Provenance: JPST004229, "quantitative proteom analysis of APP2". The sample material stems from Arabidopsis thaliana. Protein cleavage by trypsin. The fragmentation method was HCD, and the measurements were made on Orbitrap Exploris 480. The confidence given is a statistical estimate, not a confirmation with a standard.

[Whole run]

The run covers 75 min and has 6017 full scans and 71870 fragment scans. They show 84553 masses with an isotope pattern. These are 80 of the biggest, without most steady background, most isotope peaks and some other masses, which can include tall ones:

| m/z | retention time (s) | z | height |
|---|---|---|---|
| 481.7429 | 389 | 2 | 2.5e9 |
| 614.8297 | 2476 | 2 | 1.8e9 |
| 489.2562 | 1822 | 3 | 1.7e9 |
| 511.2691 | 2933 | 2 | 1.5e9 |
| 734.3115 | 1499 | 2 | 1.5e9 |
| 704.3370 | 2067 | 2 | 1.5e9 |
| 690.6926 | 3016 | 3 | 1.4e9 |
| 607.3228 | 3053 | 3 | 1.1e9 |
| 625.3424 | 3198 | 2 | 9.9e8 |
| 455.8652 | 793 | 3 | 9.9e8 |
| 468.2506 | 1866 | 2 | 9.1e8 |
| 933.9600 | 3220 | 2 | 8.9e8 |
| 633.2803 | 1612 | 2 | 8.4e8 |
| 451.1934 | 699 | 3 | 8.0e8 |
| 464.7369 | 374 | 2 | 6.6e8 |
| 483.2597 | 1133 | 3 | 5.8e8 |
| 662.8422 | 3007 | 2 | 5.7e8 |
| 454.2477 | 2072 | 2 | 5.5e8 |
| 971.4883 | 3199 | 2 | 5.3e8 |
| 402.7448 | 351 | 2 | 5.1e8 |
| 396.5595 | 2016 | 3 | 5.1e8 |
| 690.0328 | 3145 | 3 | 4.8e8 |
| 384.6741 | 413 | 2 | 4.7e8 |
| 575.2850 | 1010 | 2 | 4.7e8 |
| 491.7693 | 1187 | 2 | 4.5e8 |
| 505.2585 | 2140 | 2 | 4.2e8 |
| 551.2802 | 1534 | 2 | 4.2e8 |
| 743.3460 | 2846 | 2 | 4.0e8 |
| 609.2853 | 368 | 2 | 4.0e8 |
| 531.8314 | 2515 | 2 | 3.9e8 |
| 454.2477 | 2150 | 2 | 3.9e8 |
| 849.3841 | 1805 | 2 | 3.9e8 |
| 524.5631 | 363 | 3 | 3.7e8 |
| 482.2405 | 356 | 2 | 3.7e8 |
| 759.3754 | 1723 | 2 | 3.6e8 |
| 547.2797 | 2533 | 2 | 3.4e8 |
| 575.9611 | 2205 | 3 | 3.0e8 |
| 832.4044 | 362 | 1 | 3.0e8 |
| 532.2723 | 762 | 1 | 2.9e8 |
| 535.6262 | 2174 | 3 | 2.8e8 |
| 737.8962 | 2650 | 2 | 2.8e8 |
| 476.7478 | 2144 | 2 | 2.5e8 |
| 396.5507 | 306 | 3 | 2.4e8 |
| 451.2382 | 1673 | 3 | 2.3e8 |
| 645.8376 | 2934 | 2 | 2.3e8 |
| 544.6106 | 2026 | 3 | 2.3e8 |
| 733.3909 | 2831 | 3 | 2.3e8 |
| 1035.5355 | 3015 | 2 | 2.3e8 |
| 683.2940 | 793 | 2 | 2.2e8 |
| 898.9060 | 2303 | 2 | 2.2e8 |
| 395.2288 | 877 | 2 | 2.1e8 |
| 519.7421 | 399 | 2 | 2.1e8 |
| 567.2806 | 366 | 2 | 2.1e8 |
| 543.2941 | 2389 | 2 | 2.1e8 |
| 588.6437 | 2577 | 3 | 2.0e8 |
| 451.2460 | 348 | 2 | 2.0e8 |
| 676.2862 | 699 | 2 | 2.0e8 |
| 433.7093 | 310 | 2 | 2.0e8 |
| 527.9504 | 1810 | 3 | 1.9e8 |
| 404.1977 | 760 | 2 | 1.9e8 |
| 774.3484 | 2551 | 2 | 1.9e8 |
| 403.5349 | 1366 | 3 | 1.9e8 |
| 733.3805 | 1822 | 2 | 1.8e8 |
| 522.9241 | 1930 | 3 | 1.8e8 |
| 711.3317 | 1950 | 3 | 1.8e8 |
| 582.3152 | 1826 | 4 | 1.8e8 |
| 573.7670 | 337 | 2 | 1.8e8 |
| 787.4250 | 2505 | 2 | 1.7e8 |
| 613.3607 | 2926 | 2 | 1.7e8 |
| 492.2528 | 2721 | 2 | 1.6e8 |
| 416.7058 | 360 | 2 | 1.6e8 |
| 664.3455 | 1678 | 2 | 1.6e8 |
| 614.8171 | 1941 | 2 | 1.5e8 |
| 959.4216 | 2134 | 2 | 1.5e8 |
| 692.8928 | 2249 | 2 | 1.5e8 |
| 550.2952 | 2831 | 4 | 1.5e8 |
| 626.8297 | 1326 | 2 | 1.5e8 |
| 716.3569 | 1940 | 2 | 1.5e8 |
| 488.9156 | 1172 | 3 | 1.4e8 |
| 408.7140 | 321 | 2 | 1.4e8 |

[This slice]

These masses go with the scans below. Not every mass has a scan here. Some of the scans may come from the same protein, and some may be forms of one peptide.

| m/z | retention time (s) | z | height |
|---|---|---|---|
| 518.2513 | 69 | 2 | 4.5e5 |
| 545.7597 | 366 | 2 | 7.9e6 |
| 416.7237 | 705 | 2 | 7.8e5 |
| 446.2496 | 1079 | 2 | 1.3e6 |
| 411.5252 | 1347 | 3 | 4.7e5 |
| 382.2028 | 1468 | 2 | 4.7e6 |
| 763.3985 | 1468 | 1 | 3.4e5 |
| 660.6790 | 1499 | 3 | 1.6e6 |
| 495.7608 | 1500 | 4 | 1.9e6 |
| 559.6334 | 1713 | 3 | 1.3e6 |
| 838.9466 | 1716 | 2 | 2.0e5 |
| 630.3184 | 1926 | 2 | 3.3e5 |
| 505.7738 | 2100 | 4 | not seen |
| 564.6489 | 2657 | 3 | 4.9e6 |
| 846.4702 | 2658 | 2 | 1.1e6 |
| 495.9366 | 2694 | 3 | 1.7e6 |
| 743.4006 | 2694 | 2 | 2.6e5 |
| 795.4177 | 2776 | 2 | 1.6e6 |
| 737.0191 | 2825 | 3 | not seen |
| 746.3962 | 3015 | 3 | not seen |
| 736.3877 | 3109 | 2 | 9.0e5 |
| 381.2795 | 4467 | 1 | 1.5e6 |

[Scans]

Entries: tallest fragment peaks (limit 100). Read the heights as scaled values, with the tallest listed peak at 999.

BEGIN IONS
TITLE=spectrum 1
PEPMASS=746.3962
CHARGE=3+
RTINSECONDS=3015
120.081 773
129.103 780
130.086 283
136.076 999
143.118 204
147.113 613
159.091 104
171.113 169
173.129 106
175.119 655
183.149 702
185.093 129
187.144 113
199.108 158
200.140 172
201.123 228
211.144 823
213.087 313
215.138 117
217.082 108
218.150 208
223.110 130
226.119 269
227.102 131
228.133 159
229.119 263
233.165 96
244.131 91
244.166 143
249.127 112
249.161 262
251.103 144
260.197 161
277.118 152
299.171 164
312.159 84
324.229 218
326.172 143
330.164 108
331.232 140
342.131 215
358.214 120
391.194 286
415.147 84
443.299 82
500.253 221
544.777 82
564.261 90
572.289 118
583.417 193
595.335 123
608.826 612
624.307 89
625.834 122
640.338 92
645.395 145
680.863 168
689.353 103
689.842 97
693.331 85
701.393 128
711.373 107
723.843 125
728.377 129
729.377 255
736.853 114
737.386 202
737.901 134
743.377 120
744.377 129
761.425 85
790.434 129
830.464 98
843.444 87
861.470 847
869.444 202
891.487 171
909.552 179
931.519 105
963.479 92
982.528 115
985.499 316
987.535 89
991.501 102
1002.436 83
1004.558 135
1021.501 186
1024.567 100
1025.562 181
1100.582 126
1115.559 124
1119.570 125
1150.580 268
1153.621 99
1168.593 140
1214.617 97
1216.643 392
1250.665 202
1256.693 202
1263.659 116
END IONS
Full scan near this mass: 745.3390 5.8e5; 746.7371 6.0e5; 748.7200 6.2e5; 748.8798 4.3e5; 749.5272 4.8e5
Match: AVQVQNLAYPEDPNDPLLLK
Conf.: 99%
Peak assignments: 129.103 y1-H2O, 130.086 y1-NH3, 136.076 imm. Y, 143.118 a2, 147.113 y1, 171.113 b2, 187.144 y3^2, 260.197 y2, 299.171 b3, 583.417 y5, 625.834 y11^2, 640.338 b6, 987.535 b9, 1024.567 y9, 1153.621 y10, 1250.665 y11

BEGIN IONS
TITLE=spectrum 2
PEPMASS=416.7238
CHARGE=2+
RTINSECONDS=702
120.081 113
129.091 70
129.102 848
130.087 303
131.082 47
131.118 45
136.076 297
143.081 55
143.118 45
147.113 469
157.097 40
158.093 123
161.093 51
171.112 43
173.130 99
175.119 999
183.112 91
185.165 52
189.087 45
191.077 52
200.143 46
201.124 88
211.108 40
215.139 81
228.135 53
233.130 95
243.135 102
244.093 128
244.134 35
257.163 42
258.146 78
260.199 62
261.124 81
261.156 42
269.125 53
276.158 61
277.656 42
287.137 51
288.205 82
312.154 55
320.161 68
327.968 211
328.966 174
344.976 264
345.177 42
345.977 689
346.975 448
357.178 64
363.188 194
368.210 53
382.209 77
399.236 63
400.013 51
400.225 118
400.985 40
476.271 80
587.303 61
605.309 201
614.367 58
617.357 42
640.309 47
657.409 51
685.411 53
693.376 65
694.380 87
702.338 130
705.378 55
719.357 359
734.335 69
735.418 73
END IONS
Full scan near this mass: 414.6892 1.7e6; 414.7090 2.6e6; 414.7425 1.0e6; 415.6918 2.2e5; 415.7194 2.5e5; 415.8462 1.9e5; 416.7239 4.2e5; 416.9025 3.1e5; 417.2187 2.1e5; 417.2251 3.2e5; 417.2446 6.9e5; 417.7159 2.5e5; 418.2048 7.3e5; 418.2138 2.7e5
Match: INELSEK
Conf.: 99%
Peak assignments: 129.102 y1-H2O, 130.087 y1-NH3, 147.113 y1, 200.143 a2, 211.108 b2-NH3, 228.135 b2, 258.146 y2-H2O, 276.158 y2, 345.177 y3-H2O, 357.178 b3, 363.188 y3, 476.271 y4, 587.303 y5-H2O, 605.309 y5, 702.338 y6-NH3, 719.357 y6

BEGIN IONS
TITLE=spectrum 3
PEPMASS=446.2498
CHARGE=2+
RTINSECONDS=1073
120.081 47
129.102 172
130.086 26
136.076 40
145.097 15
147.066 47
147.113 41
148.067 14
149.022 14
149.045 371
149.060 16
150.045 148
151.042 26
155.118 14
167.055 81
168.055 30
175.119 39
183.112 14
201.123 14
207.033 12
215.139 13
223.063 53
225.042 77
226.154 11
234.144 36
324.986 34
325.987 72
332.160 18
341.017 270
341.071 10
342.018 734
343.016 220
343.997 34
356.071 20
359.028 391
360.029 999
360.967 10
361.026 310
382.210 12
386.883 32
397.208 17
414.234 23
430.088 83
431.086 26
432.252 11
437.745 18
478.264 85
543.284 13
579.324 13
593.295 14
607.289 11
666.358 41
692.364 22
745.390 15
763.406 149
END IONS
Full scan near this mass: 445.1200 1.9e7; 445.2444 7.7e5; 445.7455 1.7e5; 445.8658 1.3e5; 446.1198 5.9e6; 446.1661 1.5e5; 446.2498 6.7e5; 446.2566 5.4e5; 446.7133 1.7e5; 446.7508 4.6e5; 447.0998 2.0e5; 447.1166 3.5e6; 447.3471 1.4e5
Match: KAVDPFSK
Conf.: 90%
Peak assignments: 120.081 imm. F, 129.102 y1-H2O, 130.086 y1-NH3, 147.113 y1, 183.112 b2-NH3, 234.144 y2, 382.210 y7^2, 397.208 b4-NH3, 414.234 b4, 437.745 prec-NH3^2, 478.264 y4, 593.295 y5, 692.364 y6, 745.390 b7, 763.406 y7

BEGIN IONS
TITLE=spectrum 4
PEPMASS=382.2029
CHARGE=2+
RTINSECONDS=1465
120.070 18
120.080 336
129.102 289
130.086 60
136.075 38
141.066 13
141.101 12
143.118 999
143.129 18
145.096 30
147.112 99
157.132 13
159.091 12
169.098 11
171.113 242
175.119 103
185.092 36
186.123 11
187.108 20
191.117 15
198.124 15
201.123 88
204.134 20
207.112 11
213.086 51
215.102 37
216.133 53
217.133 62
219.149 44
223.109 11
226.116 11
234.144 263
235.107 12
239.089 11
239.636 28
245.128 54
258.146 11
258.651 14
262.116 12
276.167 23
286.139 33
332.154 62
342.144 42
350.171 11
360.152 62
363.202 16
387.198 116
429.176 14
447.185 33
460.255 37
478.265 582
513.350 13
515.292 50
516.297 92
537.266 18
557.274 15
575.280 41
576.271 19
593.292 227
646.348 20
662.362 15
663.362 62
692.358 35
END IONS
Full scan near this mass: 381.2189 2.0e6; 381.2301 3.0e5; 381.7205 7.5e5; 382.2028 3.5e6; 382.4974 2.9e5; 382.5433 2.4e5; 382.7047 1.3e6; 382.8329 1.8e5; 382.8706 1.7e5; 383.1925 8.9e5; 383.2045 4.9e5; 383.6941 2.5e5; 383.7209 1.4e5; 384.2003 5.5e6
Relative to scan 3, this peptide measures about 128.09 Da lighter. Recurring here: that scan's y1, y2, y4, y5 and y6. Shifted by that mass: scan 3's b4 to 286.139 (b3 here).
Match: AVDPFSK
Conf.: 90%
Peak assignments: 120.080 imm. F, 129.102 y1-H2O, 130.086 y1-NH3, 143.118 a2, 147.112 y1, 171.113 b2, 185.092 int(DP-CO), 187.108 int(VD-CO), 207.112 int(FS-CO), 213.086 int(DP), 215.102 int(VD), 216.133 y2-H2O, 217.133 int(PF-CO), 234.144 y2, 235.107 int(FS), 239.636 y4^2, 245.128 int(PF), 258.146 a3, 286.139 b3, 360.152 int(DPF), 363.202 y3-H2O, 447.185 int(DPFS), 460.255 y4-H2O, 478.265 y4, 575.280 y5-H2O, 576.271 y5-NH3, 593.292 y5, 692.358 y6

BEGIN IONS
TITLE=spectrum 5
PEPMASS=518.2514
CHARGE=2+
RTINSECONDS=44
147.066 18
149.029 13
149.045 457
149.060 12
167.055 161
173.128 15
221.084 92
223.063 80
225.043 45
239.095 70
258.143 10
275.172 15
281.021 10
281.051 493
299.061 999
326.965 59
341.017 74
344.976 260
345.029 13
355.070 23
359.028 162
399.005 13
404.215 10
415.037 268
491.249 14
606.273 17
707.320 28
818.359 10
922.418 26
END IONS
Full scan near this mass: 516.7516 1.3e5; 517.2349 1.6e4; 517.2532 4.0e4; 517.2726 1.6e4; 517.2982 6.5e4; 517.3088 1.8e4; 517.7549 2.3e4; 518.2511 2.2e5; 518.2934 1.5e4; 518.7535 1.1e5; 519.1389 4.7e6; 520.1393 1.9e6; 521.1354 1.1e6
Match: LSQTDSEQK
Conf.: 90%
Peak assignments: 173.128 a2, 258.143 y2-NH3, 275.172 y2, 404.215 y3, 491.249 y4, 606.273 y5, 707.320 y6, 818.359 y7-NH3, 922.418 y8

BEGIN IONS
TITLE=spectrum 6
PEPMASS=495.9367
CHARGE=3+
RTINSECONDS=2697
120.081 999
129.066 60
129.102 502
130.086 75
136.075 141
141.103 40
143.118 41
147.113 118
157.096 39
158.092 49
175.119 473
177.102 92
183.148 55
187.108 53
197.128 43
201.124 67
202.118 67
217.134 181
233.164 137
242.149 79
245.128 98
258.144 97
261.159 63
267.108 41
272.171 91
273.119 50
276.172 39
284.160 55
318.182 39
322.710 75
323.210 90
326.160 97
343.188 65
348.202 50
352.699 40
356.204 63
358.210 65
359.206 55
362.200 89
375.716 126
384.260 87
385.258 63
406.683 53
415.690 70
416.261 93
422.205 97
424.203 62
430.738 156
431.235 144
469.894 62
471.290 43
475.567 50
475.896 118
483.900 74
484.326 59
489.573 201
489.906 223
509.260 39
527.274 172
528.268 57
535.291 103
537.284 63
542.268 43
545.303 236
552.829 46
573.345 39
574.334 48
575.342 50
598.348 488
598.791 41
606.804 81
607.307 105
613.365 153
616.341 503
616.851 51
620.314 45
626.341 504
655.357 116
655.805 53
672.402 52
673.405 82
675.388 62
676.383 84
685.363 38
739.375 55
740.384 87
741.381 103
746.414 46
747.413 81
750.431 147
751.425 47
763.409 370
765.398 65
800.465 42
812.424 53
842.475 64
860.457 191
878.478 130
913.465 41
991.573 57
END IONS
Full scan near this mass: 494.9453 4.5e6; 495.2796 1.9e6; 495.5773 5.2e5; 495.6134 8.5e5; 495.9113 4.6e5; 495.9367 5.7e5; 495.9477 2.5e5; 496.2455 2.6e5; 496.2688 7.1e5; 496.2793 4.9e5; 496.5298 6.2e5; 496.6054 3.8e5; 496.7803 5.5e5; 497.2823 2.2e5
Match: WRPSVPFAEQLR
Conf.: 99%
Peak assignments: 120.081 imm. F, 158.092 y1-NH3, 175.119 y1, 284.160 int(PSV), 326.160 b2-NH3, 343.188 b2, 362.200 b6^2, 416.261 y3, 430.738 y7^2, 509.260 b4-H2O, 527.274 b4, 545.303 y4, 598.348 a5, 616.341 y5, 626.341 b5, 763.409 y6, 860.457 y7

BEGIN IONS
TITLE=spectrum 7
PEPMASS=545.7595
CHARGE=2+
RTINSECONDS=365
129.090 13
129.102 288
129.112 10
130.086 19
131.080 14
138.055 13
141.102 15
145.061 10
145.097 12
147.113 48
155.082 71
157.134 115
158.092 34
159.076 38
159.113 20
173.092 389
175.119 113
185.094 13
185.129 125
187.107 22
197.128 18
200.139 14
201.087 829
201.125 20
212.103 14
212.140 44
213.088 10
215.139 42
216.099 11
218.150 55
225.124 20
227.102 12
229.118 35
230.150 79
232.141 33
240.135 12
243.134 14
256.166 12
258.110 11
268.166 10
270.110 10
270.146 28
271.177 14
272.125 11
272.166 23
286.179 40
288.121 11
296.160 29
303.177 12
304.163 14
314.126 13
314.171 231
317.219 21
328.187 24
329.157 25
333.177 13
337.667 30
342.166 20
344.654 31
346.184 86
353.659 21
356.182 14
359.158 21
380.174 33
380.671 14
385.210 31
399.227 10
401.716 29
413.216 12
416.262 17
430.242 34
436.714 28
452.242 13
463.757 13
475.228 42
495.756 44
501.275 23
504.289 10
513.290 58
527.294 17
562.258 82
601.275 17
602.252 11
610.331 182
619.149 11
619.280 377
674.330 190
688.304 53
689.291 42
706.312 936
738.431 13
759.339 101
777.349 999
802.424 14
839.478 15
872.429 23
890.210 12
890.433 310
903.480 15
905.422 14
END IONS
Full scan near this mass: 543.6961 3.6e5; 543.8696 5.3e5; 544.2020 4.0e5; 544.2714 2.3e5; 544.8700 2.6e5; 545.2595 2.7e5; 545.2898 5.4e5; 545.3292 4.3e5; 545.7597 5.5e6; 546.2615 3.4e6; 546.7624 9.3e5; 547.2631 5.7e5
Match: AEIASGSENGR
Conf.: 99%
Peak assignments: 131.080 int(AS-CO), 145.061 int(SG), 157.134 int(IA-CO), 158.092 y1-NH3, 159.076 int(AS), 173.092 a2, 175.119 y1, 185.129 int(IA), 201.087 b2, 215.139 int(EI-CO), 216.099 int(ASG), 225.124 int(EI-H2O), 232.141 y2, 243.134 int(EI), 286.179 a3, 296.160 b3-H2O, 314.171 b3, 329.157 y3-NH3, 344.654 y7-H2O^2, 346.184 y3, 353.659 y7^2, 380.174 y8-H2O^2, 385.210 b4, 436.714 y9-H2O^2, 475.228 y4, 562.258 y5, 601.275 y6-H2O, 602.252 y6-NH3, 619.280 y6, 688.304 y7-H2O, 689.291 y7-NH3, 706.312 y7, 759.339 y8-H2O, 777.349 y8, 872.429 y9-H2O, 890.433 y9

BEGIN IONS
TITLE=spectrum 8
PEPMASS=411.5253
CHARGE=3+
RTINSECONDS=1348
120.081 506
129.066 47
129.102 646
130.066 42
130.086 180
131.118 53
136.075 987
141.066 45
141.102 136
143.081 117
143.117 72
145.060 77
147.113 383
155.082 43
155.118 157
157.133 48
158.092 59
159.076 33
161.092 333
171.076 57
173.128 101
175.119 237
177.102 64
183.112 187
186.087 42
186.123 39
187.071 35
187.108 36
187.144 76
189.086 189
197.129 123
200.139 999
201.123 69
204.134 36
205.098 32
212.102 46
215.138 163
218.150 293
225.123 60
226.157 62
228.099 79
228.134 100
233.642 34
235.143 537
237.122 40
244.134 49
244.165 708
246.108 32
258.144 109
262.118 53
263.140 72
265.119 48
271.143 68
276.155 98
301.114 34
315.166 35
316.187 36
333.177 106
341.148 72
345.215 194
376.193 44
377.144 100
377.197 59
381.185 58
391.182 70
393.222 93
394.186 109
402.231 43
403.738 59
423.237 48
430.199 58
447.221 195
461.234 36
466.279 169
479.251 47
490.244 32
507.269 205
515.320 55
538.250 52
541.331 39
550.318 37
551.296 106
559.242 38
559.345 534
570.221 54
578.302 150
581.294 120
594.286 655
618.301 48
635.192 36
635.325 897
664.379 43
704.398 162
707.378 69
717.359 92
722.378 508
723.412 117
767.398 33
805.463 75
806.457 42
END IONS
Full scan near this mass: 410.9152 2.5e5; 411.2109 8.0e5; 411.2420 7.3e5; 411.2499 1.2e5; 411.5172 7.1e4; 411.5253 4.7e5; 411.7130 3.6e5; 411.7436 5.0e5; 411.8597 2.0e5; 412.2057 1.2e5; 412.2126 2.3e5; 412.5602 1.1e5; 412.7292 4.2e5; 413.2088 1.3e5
Match: KGFNTM[Oxidation]FDEK
Conf.: 90%
Peak assignments: 120.081 imm. F, 129.102 y1-H2O, 130.066 y2-NH3^2, 130.086 y1-NH3, 147.113 y1, 158.092 b3-H2O^2, 186.123 b2, 258.144 y2-H2O, 276.155 y2, 391.182 y3, 538.250 y4

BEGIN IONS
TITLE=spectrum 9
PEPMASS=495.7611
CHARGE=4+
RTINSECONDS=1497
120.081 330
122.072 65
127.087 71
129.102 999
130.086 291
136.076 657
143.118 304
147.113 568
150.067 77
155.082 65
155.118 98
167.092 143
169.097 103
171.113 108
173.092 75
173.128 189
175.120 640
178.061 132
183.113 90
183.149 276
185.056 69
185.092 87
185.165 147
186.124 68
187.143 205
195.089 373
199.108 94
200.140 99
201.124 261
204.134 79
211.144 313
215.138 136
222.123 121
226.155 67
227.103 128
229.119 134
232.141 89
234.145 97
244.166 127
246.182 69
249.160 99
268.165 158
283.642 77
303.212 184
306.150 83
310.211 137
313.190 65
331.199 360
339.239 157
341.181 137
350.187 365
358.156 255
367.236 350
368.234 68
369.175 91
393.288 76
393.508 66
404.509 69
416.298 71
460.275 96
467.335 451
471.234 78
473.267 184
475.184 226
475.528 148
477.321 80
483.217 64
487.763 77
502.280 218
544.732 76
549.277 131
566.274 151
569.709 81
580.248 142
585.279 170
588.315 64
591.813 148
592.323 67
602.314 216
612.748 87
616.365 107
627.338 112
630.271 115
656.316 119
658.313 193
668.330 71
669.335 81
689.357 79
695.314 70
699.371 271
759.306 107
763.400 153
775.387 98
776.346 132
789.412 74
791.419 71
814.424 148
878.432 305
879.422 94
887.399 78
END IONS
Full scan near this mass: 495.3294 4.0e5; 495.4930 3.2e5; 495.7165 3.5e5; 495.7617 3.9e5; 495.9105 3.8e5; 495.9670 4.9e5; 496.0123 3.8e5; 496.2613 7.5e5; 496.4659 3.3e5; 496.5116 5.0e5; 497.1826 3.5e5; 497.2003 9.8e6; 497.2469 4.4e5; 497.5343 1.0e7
Match: M[Oxidation]RNPDEKPLIAPEAAPSK
Conf.: 99%
Peak assignments: 129.102 y1-H2O, 130.086 y1-NH3, 147.113 y1, 234.145 y2, 313.190 y3-H2O, 331.199 y3, 341.181 y7-H2O^2, 350.187 y7^2, 473.267 y5, 549.277 b9^2, 585.279 y6-NH3, 602.314 y6, 630.271 b5, 695.314 b6-CH4SO, 699.371 y7, 759.306 b6, 887.399 b7

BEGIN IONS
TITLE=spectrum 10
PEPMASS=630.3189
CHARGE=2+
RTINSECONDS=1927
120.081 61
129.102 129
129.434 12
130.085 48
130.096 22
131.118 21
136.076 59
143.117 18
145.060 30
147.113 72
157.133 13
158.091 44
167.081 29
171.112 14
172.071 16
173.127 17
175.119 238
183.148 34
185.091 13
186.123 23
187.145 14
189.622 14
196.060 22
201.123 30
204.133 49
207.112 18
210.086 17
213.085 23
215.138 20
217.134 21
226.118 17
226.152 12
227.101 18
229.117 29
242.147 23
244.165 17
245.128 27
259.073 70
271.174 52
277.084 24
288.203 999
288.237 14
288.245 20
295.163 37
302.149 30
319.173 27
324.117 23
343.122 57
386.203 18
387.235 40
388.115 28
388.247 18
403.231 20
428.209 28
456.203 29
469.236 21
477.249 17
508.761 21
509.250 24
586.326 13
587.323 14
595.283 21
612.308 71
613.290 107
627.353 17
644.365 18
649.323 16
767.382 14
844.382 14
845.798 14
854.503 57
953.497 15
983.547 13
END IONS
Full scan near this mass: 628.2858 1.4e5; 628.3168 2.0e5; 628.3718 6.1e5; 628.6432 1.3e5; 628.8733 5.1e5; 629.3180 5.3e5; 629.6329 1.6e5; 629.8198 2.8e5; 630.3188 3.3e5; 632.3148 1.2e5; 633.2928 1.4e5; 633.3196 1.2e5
Match: EM[Oxidation]EPLQQALGK
Conf.: 90%
Peak assignments: 129.102 y1-H2O, 130.085 y1-NH3, 147.113 y1, 186.123 y2-H2O, 204.133 y2, 213.085 b2-CH4SO, 259.073 b2-H2O, 277.084 b2, 388.115 b3-H2O, 388.247 y4, 644.365 y6, 854.503 y8, 983.547 y9

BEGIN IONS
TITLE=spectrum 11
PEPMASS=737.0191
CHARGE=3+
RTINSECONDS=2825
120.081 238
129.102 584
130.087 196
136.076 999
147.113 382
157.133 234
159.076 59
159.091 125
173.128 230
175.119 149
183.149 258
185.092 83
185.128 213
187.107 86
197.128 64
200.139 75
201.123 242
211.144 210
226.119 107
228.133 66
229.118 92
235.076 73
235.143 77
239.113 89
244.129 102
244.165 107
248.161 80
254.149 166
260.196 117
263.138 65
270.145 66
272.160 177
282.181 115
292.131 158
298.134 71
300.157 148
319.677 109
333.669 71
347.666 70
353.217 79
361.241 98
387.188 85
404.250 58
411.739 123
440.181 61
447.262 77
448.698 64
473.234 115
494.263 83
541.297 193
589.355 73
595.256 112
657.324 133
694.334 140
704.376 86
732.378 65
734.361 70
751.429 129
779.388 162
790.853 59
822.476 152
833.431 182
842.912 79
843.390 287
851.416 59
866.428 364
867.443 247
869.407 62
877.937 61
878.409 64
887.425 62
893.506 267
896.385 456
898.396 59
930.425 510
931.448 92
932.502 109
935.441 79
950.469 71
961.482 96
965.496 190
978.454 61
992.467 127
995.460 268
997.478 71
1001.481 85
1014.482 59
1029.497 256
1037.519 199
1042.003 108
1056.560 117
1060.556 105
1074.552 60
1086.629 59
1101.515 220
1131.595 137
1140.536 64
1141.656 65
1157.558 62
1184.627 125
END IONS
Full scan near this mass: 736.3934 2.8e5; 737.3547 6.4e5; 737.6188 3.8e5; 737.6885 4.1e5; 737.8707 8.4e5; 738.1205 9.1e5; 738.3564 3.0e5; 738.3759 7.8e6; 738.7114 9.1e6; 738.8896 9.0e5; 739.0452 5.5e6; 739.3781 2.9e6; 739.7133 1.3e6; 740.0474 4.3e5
Match: THNQNVSDVLSM[Oxidation]YDDITIK
Conf.: 99%
Peak assignments: 129.102 y1-H2O, 130.087 y1-NH3, 136.076 imm. Y, 147.113 y1, 239.113 b2, 260.196 y2, 298.134 b5^2, 347.666 b6^2, 361.241 y3, 440.181 b8-NH3^2, 448.698 b8^2, 589.355 y5, 595.256 b5, 657.324 y11^2, 694.334 b6, 704.376 y6, 867.443 y7, 896.385 b8, 995.460 b9, 1014.482 y8, 1037.519 y9-CH4SO, 1101.515 y9

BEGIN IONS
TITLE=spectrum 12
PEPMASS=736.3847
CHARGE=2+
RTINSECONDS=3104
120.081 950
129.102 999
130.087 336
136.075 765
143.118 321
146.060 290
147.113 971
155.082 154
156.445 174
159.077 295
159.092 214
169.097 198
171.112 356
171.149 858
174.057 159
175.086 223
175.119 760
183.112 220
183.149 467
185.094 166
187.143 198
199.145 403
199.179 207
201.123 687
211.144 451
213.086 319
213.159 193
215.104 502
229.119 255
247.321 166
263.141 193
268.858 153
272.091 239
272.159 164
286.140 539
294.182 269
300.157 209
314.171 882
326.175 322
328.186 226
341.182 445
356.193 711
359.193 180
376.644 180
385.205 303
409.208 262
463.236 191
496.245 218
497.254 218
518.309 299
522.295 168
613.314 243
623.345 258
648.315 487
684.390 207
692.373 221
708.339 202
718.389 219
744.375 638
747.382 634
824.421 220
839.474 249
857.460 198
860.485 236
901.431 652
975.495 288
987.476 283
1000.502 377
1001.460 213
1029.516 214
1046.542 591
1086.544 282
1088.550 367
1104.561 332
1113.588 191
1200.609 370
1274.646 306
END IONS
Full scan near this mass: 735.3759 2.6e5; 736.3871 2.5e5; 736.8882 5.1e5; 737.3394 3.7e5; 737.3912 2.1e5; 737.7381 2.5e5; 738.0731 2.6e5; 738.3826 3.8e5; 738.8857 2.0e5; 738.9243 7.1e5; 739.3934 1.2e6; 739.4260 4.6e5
Match: TGISLVYDTIDFK
Conf.: 99%
Peak assignments: 120.081 imm. F, 129.102 y1-H2O, 130.087 y1-NH3, 136.075 imm. Y, 147.113 y1, 159.077 b2, 272.159 b3, 294.182 y2, 341.182 b4-H2O, 359.193 b4, 409.208 y3, 522.295 y4, 623.345 y5, 901.431 y7, 1000.502 y8, 1113.588 y9, 1200.609 y10

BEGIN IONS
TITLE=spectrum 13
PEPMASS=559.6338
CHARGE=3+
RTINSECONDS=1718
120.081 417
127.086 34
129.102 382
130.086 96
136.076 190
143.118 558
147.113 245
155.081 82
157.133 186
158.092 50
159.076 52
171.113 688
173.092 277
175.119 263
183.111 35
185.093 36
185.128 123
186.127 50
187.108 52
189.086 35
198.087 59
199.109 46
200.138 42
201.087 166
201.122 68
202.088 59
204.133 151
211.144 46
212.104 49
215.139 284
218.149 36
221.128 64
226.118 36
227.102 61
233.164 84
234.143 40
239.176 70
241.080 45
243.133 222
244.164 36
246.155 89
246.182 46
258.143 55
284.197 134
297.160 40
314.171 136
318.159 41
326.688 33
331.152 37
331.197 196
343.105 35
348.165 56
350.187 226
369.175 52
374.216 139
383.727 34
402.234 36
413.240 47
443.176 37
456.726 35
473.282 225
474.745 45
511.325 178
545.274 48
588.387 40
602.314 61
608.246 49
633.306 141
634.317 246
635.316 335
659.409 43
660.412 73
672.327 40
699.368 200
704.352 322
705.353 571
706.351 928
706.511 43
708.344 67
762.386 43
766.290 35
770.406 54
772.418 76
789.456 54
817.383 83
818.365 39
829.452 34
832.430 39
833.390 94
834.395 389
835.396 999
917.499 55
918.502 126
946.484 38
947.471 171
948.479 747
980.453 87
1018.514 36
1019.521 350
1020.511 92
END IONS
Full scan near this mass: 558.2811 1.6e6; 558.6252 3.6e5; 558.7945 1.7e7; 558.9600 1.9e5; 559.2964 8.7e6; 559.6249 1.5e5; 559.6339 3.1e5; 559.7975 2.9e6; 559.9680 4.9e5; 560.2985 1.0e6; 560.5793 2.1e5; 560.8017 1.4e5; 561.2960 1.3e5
Compared with scan 9, the neutral mass is about 303.14 Da lighter. The peaks in common include scan 9's y1, y2, y3, y6, y7 and y7^2.
Match: NPDEKPLIAPEAAPSK
Conf.: 90%
Peak assignments: 129.102 y1-H2O, 130.086 y1-NH3, 147.113 y1, 212.104 b2, 234.143 y2, 314.171 y3-NH3, 331.197 y3, 350.187 y7^2, 402.234 y4, 602.314 y6, 699.368 y7, 770.406 y8

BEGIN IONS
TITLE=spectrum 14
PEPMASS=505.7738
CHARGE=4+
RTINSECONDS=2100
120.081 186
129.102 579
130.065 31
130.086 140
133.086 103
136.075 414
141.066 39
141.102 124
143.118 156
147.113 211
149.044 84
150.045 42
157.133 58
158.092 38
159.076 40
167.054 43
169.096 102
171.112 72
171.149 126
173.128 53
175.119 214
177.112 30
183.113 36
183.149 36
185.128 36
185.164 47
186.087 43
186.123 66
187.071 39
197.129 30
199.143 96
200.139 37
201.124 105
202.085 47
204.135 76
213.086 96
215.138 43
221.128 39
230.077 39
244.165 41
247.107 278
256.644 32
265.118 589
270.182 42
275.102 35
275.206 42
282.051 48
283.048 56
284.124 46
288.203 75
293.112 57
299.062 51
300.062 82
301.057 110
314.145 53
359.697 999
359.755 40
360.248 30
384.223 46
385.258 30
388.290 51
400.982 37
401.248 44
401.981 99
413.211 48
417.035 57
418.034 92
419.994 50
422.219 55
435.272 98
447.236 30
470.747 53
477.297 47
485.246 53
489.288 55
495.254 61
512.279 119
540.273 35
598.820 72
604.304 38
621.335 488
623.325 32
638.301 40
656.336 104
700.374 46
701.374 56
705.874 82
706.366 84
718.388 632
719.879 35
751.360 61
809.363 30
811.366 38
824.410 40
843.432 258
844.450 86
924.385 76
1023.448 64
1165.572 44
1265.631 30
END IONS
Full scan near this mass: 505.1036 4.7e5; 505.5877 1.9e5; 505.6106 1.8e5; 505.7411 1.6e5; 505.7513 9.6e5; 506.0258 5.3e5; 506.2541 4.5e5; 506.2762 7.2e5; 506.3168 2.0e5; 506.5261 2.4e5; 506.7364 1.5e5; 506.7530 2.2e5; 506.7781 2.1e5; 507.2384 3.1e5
Match: none found

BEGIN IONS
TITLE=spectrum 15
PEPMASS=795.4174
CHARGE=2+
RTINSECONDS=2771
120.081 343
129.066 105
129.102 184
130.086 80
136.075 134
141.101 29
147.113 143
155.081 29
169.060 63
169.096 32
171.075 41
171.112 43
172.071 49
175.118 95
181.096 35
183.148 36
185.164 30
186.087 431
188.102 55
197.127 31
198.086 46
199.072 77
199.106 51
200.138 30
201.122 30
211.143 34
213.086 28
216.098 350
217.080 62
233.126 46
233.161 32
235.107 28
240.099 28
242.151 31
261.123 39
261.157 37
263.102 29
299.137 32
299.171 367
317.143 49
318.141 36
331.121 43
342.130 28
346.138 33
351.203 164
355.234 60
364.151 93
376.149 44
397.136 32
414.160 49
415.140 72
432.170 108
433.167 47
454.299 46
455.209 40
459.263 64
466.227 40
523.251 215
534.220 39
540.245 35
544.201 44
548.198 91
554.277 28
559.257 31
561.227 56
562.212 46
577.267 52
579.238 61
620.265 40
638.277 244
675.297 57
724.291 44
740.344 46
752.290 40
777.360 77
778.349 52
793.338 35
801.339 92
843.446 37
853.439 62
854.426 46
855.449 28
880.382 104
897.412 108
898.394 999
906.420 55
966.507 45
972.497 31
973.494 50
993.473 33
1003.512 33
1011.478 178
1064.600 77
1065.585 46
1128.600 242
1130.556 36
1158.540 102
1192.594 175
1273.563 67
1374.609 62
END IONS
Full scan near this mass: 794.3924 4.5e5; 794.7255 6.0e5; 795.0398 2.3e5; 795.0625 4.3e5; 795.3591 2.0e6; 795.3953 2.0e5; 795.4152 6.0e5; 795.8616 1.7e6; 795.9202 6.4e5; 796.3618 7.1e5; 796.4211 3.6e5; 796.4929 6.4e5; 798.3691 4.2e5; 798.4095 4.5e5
Match: GQLVPDEIVVM[Oxidation]M[Oxidation]VK
Conf.: 90%
Peak assignments: 129.102 y1-H2O, 130.086 y1-NH3, 147.113 y1, 169.060 b2-NH3, 186.087 b2, 299.171 b3, 1128.600 y10-CH4SO, 1192.594 y10
Likely also present: TNTDFLPYNGDGFK, 2+, precursor 794.87. Ions: 216.098 b2, 317.143 b3, 351.203 y3, 432.170 b4, 466.227 y4, 523.251 y5, 579.238 b5, 897.412 y8

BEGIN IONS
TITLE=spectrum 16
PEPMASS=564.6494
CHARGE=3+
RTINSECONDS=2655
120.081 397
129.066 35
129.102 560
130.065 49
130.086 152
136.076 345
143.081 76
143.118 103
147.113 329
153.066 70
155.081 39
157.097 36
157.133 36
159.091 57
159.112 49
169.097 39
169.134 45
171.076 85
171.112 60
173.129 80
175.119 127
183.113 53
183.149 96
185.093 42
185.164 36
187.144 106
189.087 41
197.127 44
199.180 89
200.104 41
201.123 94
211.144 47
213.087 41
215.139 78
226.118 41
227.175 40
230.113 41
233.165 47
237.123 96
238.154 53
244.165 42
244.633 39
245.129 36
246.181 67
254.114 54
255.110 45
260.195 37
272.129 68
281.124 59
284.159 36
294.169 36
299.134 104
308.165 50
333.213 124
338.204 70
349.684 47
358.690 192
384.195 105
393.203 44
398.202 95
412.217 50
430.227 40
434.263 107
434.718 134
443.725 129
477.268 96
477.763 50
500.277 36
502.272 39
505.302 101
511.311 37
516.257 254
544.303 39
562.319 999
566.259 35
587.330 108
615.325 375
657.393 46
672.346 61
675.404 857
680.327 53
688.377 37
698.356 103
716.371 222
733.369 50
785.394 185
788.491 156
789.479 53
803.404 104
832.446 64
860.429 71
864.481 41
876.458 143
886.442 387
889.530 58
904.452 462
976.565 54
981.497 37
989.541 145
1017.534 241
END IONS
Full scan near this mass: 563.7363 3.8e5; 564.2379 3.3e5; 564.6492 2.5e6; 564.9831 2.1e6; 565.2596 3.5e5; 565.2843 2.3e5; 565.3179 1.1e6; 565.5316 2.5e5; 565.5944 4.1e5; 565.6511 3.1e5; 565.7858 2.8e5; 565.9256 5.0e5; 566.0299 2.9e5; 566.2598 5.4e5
Match: DRPFVTSTIIGATSVK
Conf.: 99%
Peak assignments: 120.081 imm. F, 129.066 int(GA), 129.102 y1-H2O, 130.086 y1-NH3, 143.118 int(IG-CO), 147.113 y1, 171.076 int(TS-H2O), 171.112 int(IG), 173.129 int(VT-CO), 183.113 int(VT-H2O), 187.144 int(TI-CO), 189.087 int(TS), 197.127 int(TI-H2O), 199.180 int(II-CO), 201.123 int(VT), 215.139 int(TI), 227.175 int(II), 230.113 int(GAT), 245.129 int(PF), 246.181 y2, 255.110 b2-NH3, 308.165 b5^2, 333.213 y3, 338.204 y7^2, 349.684 b6-H2O^2, 358.690 b6^2, 393.203 b7-H2O^2, 434.263 y4, 443.725 b8-H2O^2, 505.302 y5, 516.257 b4, 544.303 y6-H2O, 562.319 y6, 587.330 a5, 615.325 b5, 657.393 y7-H2O, 675.404 y7, 688.377 a6, 698.356 b6-H2O, 716.371 b6, 785.394 b7-H2O, 788.491 y8, 803.404 b7, 876.458 a8, 886.442 b8-H2O, 889.530 y9, 904.452 b8, 976.565 y10, 989.541 a9, 1017.534 b9

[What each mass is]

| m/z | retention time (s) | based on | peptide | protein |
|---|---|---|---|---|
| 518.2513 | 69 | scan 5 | LSQTDSEQK | At5g47840 |
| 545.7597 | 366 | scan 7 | AEIASGSENGR | At5g47840 |
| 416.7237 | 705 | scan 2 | INELSEK | PPI1 |
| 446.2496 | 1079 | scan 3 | KAVDPFSK | RPS3AB (or a close relative) |
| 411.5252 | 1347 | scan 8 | KGFNTM[Oxidation]FDEK | PPI1 |
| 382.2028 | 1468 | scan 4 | AVDPFSK | RPS3AB (or a close relative) |
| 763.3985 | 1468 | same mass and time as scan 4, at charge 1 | AVDPFSK | RPS3AB (or a close relative) |
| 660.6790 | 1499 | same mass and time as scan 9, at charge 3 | M[Oxidation]RNPDEKPLIAPEAAPSK | PPI1 |
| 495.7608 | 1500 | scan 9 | M[Oxidation]RNPDEKPLIAPEAAPSK | PPI1 |
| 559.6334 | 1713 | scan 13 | NPDEKPLIAPEAAPSK | PPI1 |
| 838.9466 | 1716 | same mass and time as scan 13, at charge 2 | NPDEKPLIAPEAAPSK | PPI1 |
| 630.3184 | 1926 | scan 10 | EM[Oxidation]EPLQQALGK | PPI1 |
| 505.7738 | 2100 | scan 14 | unknown | - |
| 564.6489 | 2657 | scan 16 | DRPFVTSTIIGATSVK | F19P19.12 |
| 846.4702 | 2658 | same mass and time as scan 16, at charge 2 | DRPFVTSTIIGATSVK | F19P19.12 |
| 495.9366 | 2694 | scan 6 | WRPSVPFAEQLR | F19P19.12 |
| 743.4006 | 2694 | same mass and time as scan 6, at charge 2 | WRPSVPFAEQLR | F19P19.12 |
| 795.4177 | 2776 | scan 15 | GQLVPDEIVVM[Oxidation]M[Oxidation]VK | At5g47840 |
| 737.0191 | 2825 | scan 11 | THNQNVSDVLSM[Oxidation]YDDITIK | At5g47840 |
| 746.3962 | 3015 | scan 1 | AVQVQNLAYPEDPNDPLLLK | BFRUCT4 |
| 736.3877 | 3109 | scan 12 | TGISLVYDTIDFK | BFRUCT4 |
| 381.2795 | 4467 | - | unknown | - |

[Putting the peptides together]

- Scans 1 and 12: 2 peptides of Acid beta-fructofuranosidase 4, vacuolar (BFRUCT4, Q39041). These scans cover residues 217-236 and 282-294 of its 664 residues.
- Scans 2, 8, 9, 10 and 13: 5 peptides of Proton pump-interactor 1 (PPI1, O23144). These scans cover residues 139-148, 151-161, 265-271 and 380-397 of its 612 residues.
- Scans 3 and 4: 2 peptides of Small ribosomal subunit protein eS1y (RPS3AB, Q42262). These scans cover residues 19-26 of its 262 residues. Each could also come from a close relative.
- Scans 5, 7, 11 and 15: 4 peptides of Adenylate kinase 2, chloroplastic (At5g47840, Q9FIJ7). These scans cover residues 101-111, 120-133, 136-144 and 231-249 of its 283 residues.
- Scans 6 and 16: 2 peptides of F19P19.12 protein (F19P19.12, P93818). These scans cover residues 248-259 and 401-416 of its 453 residues.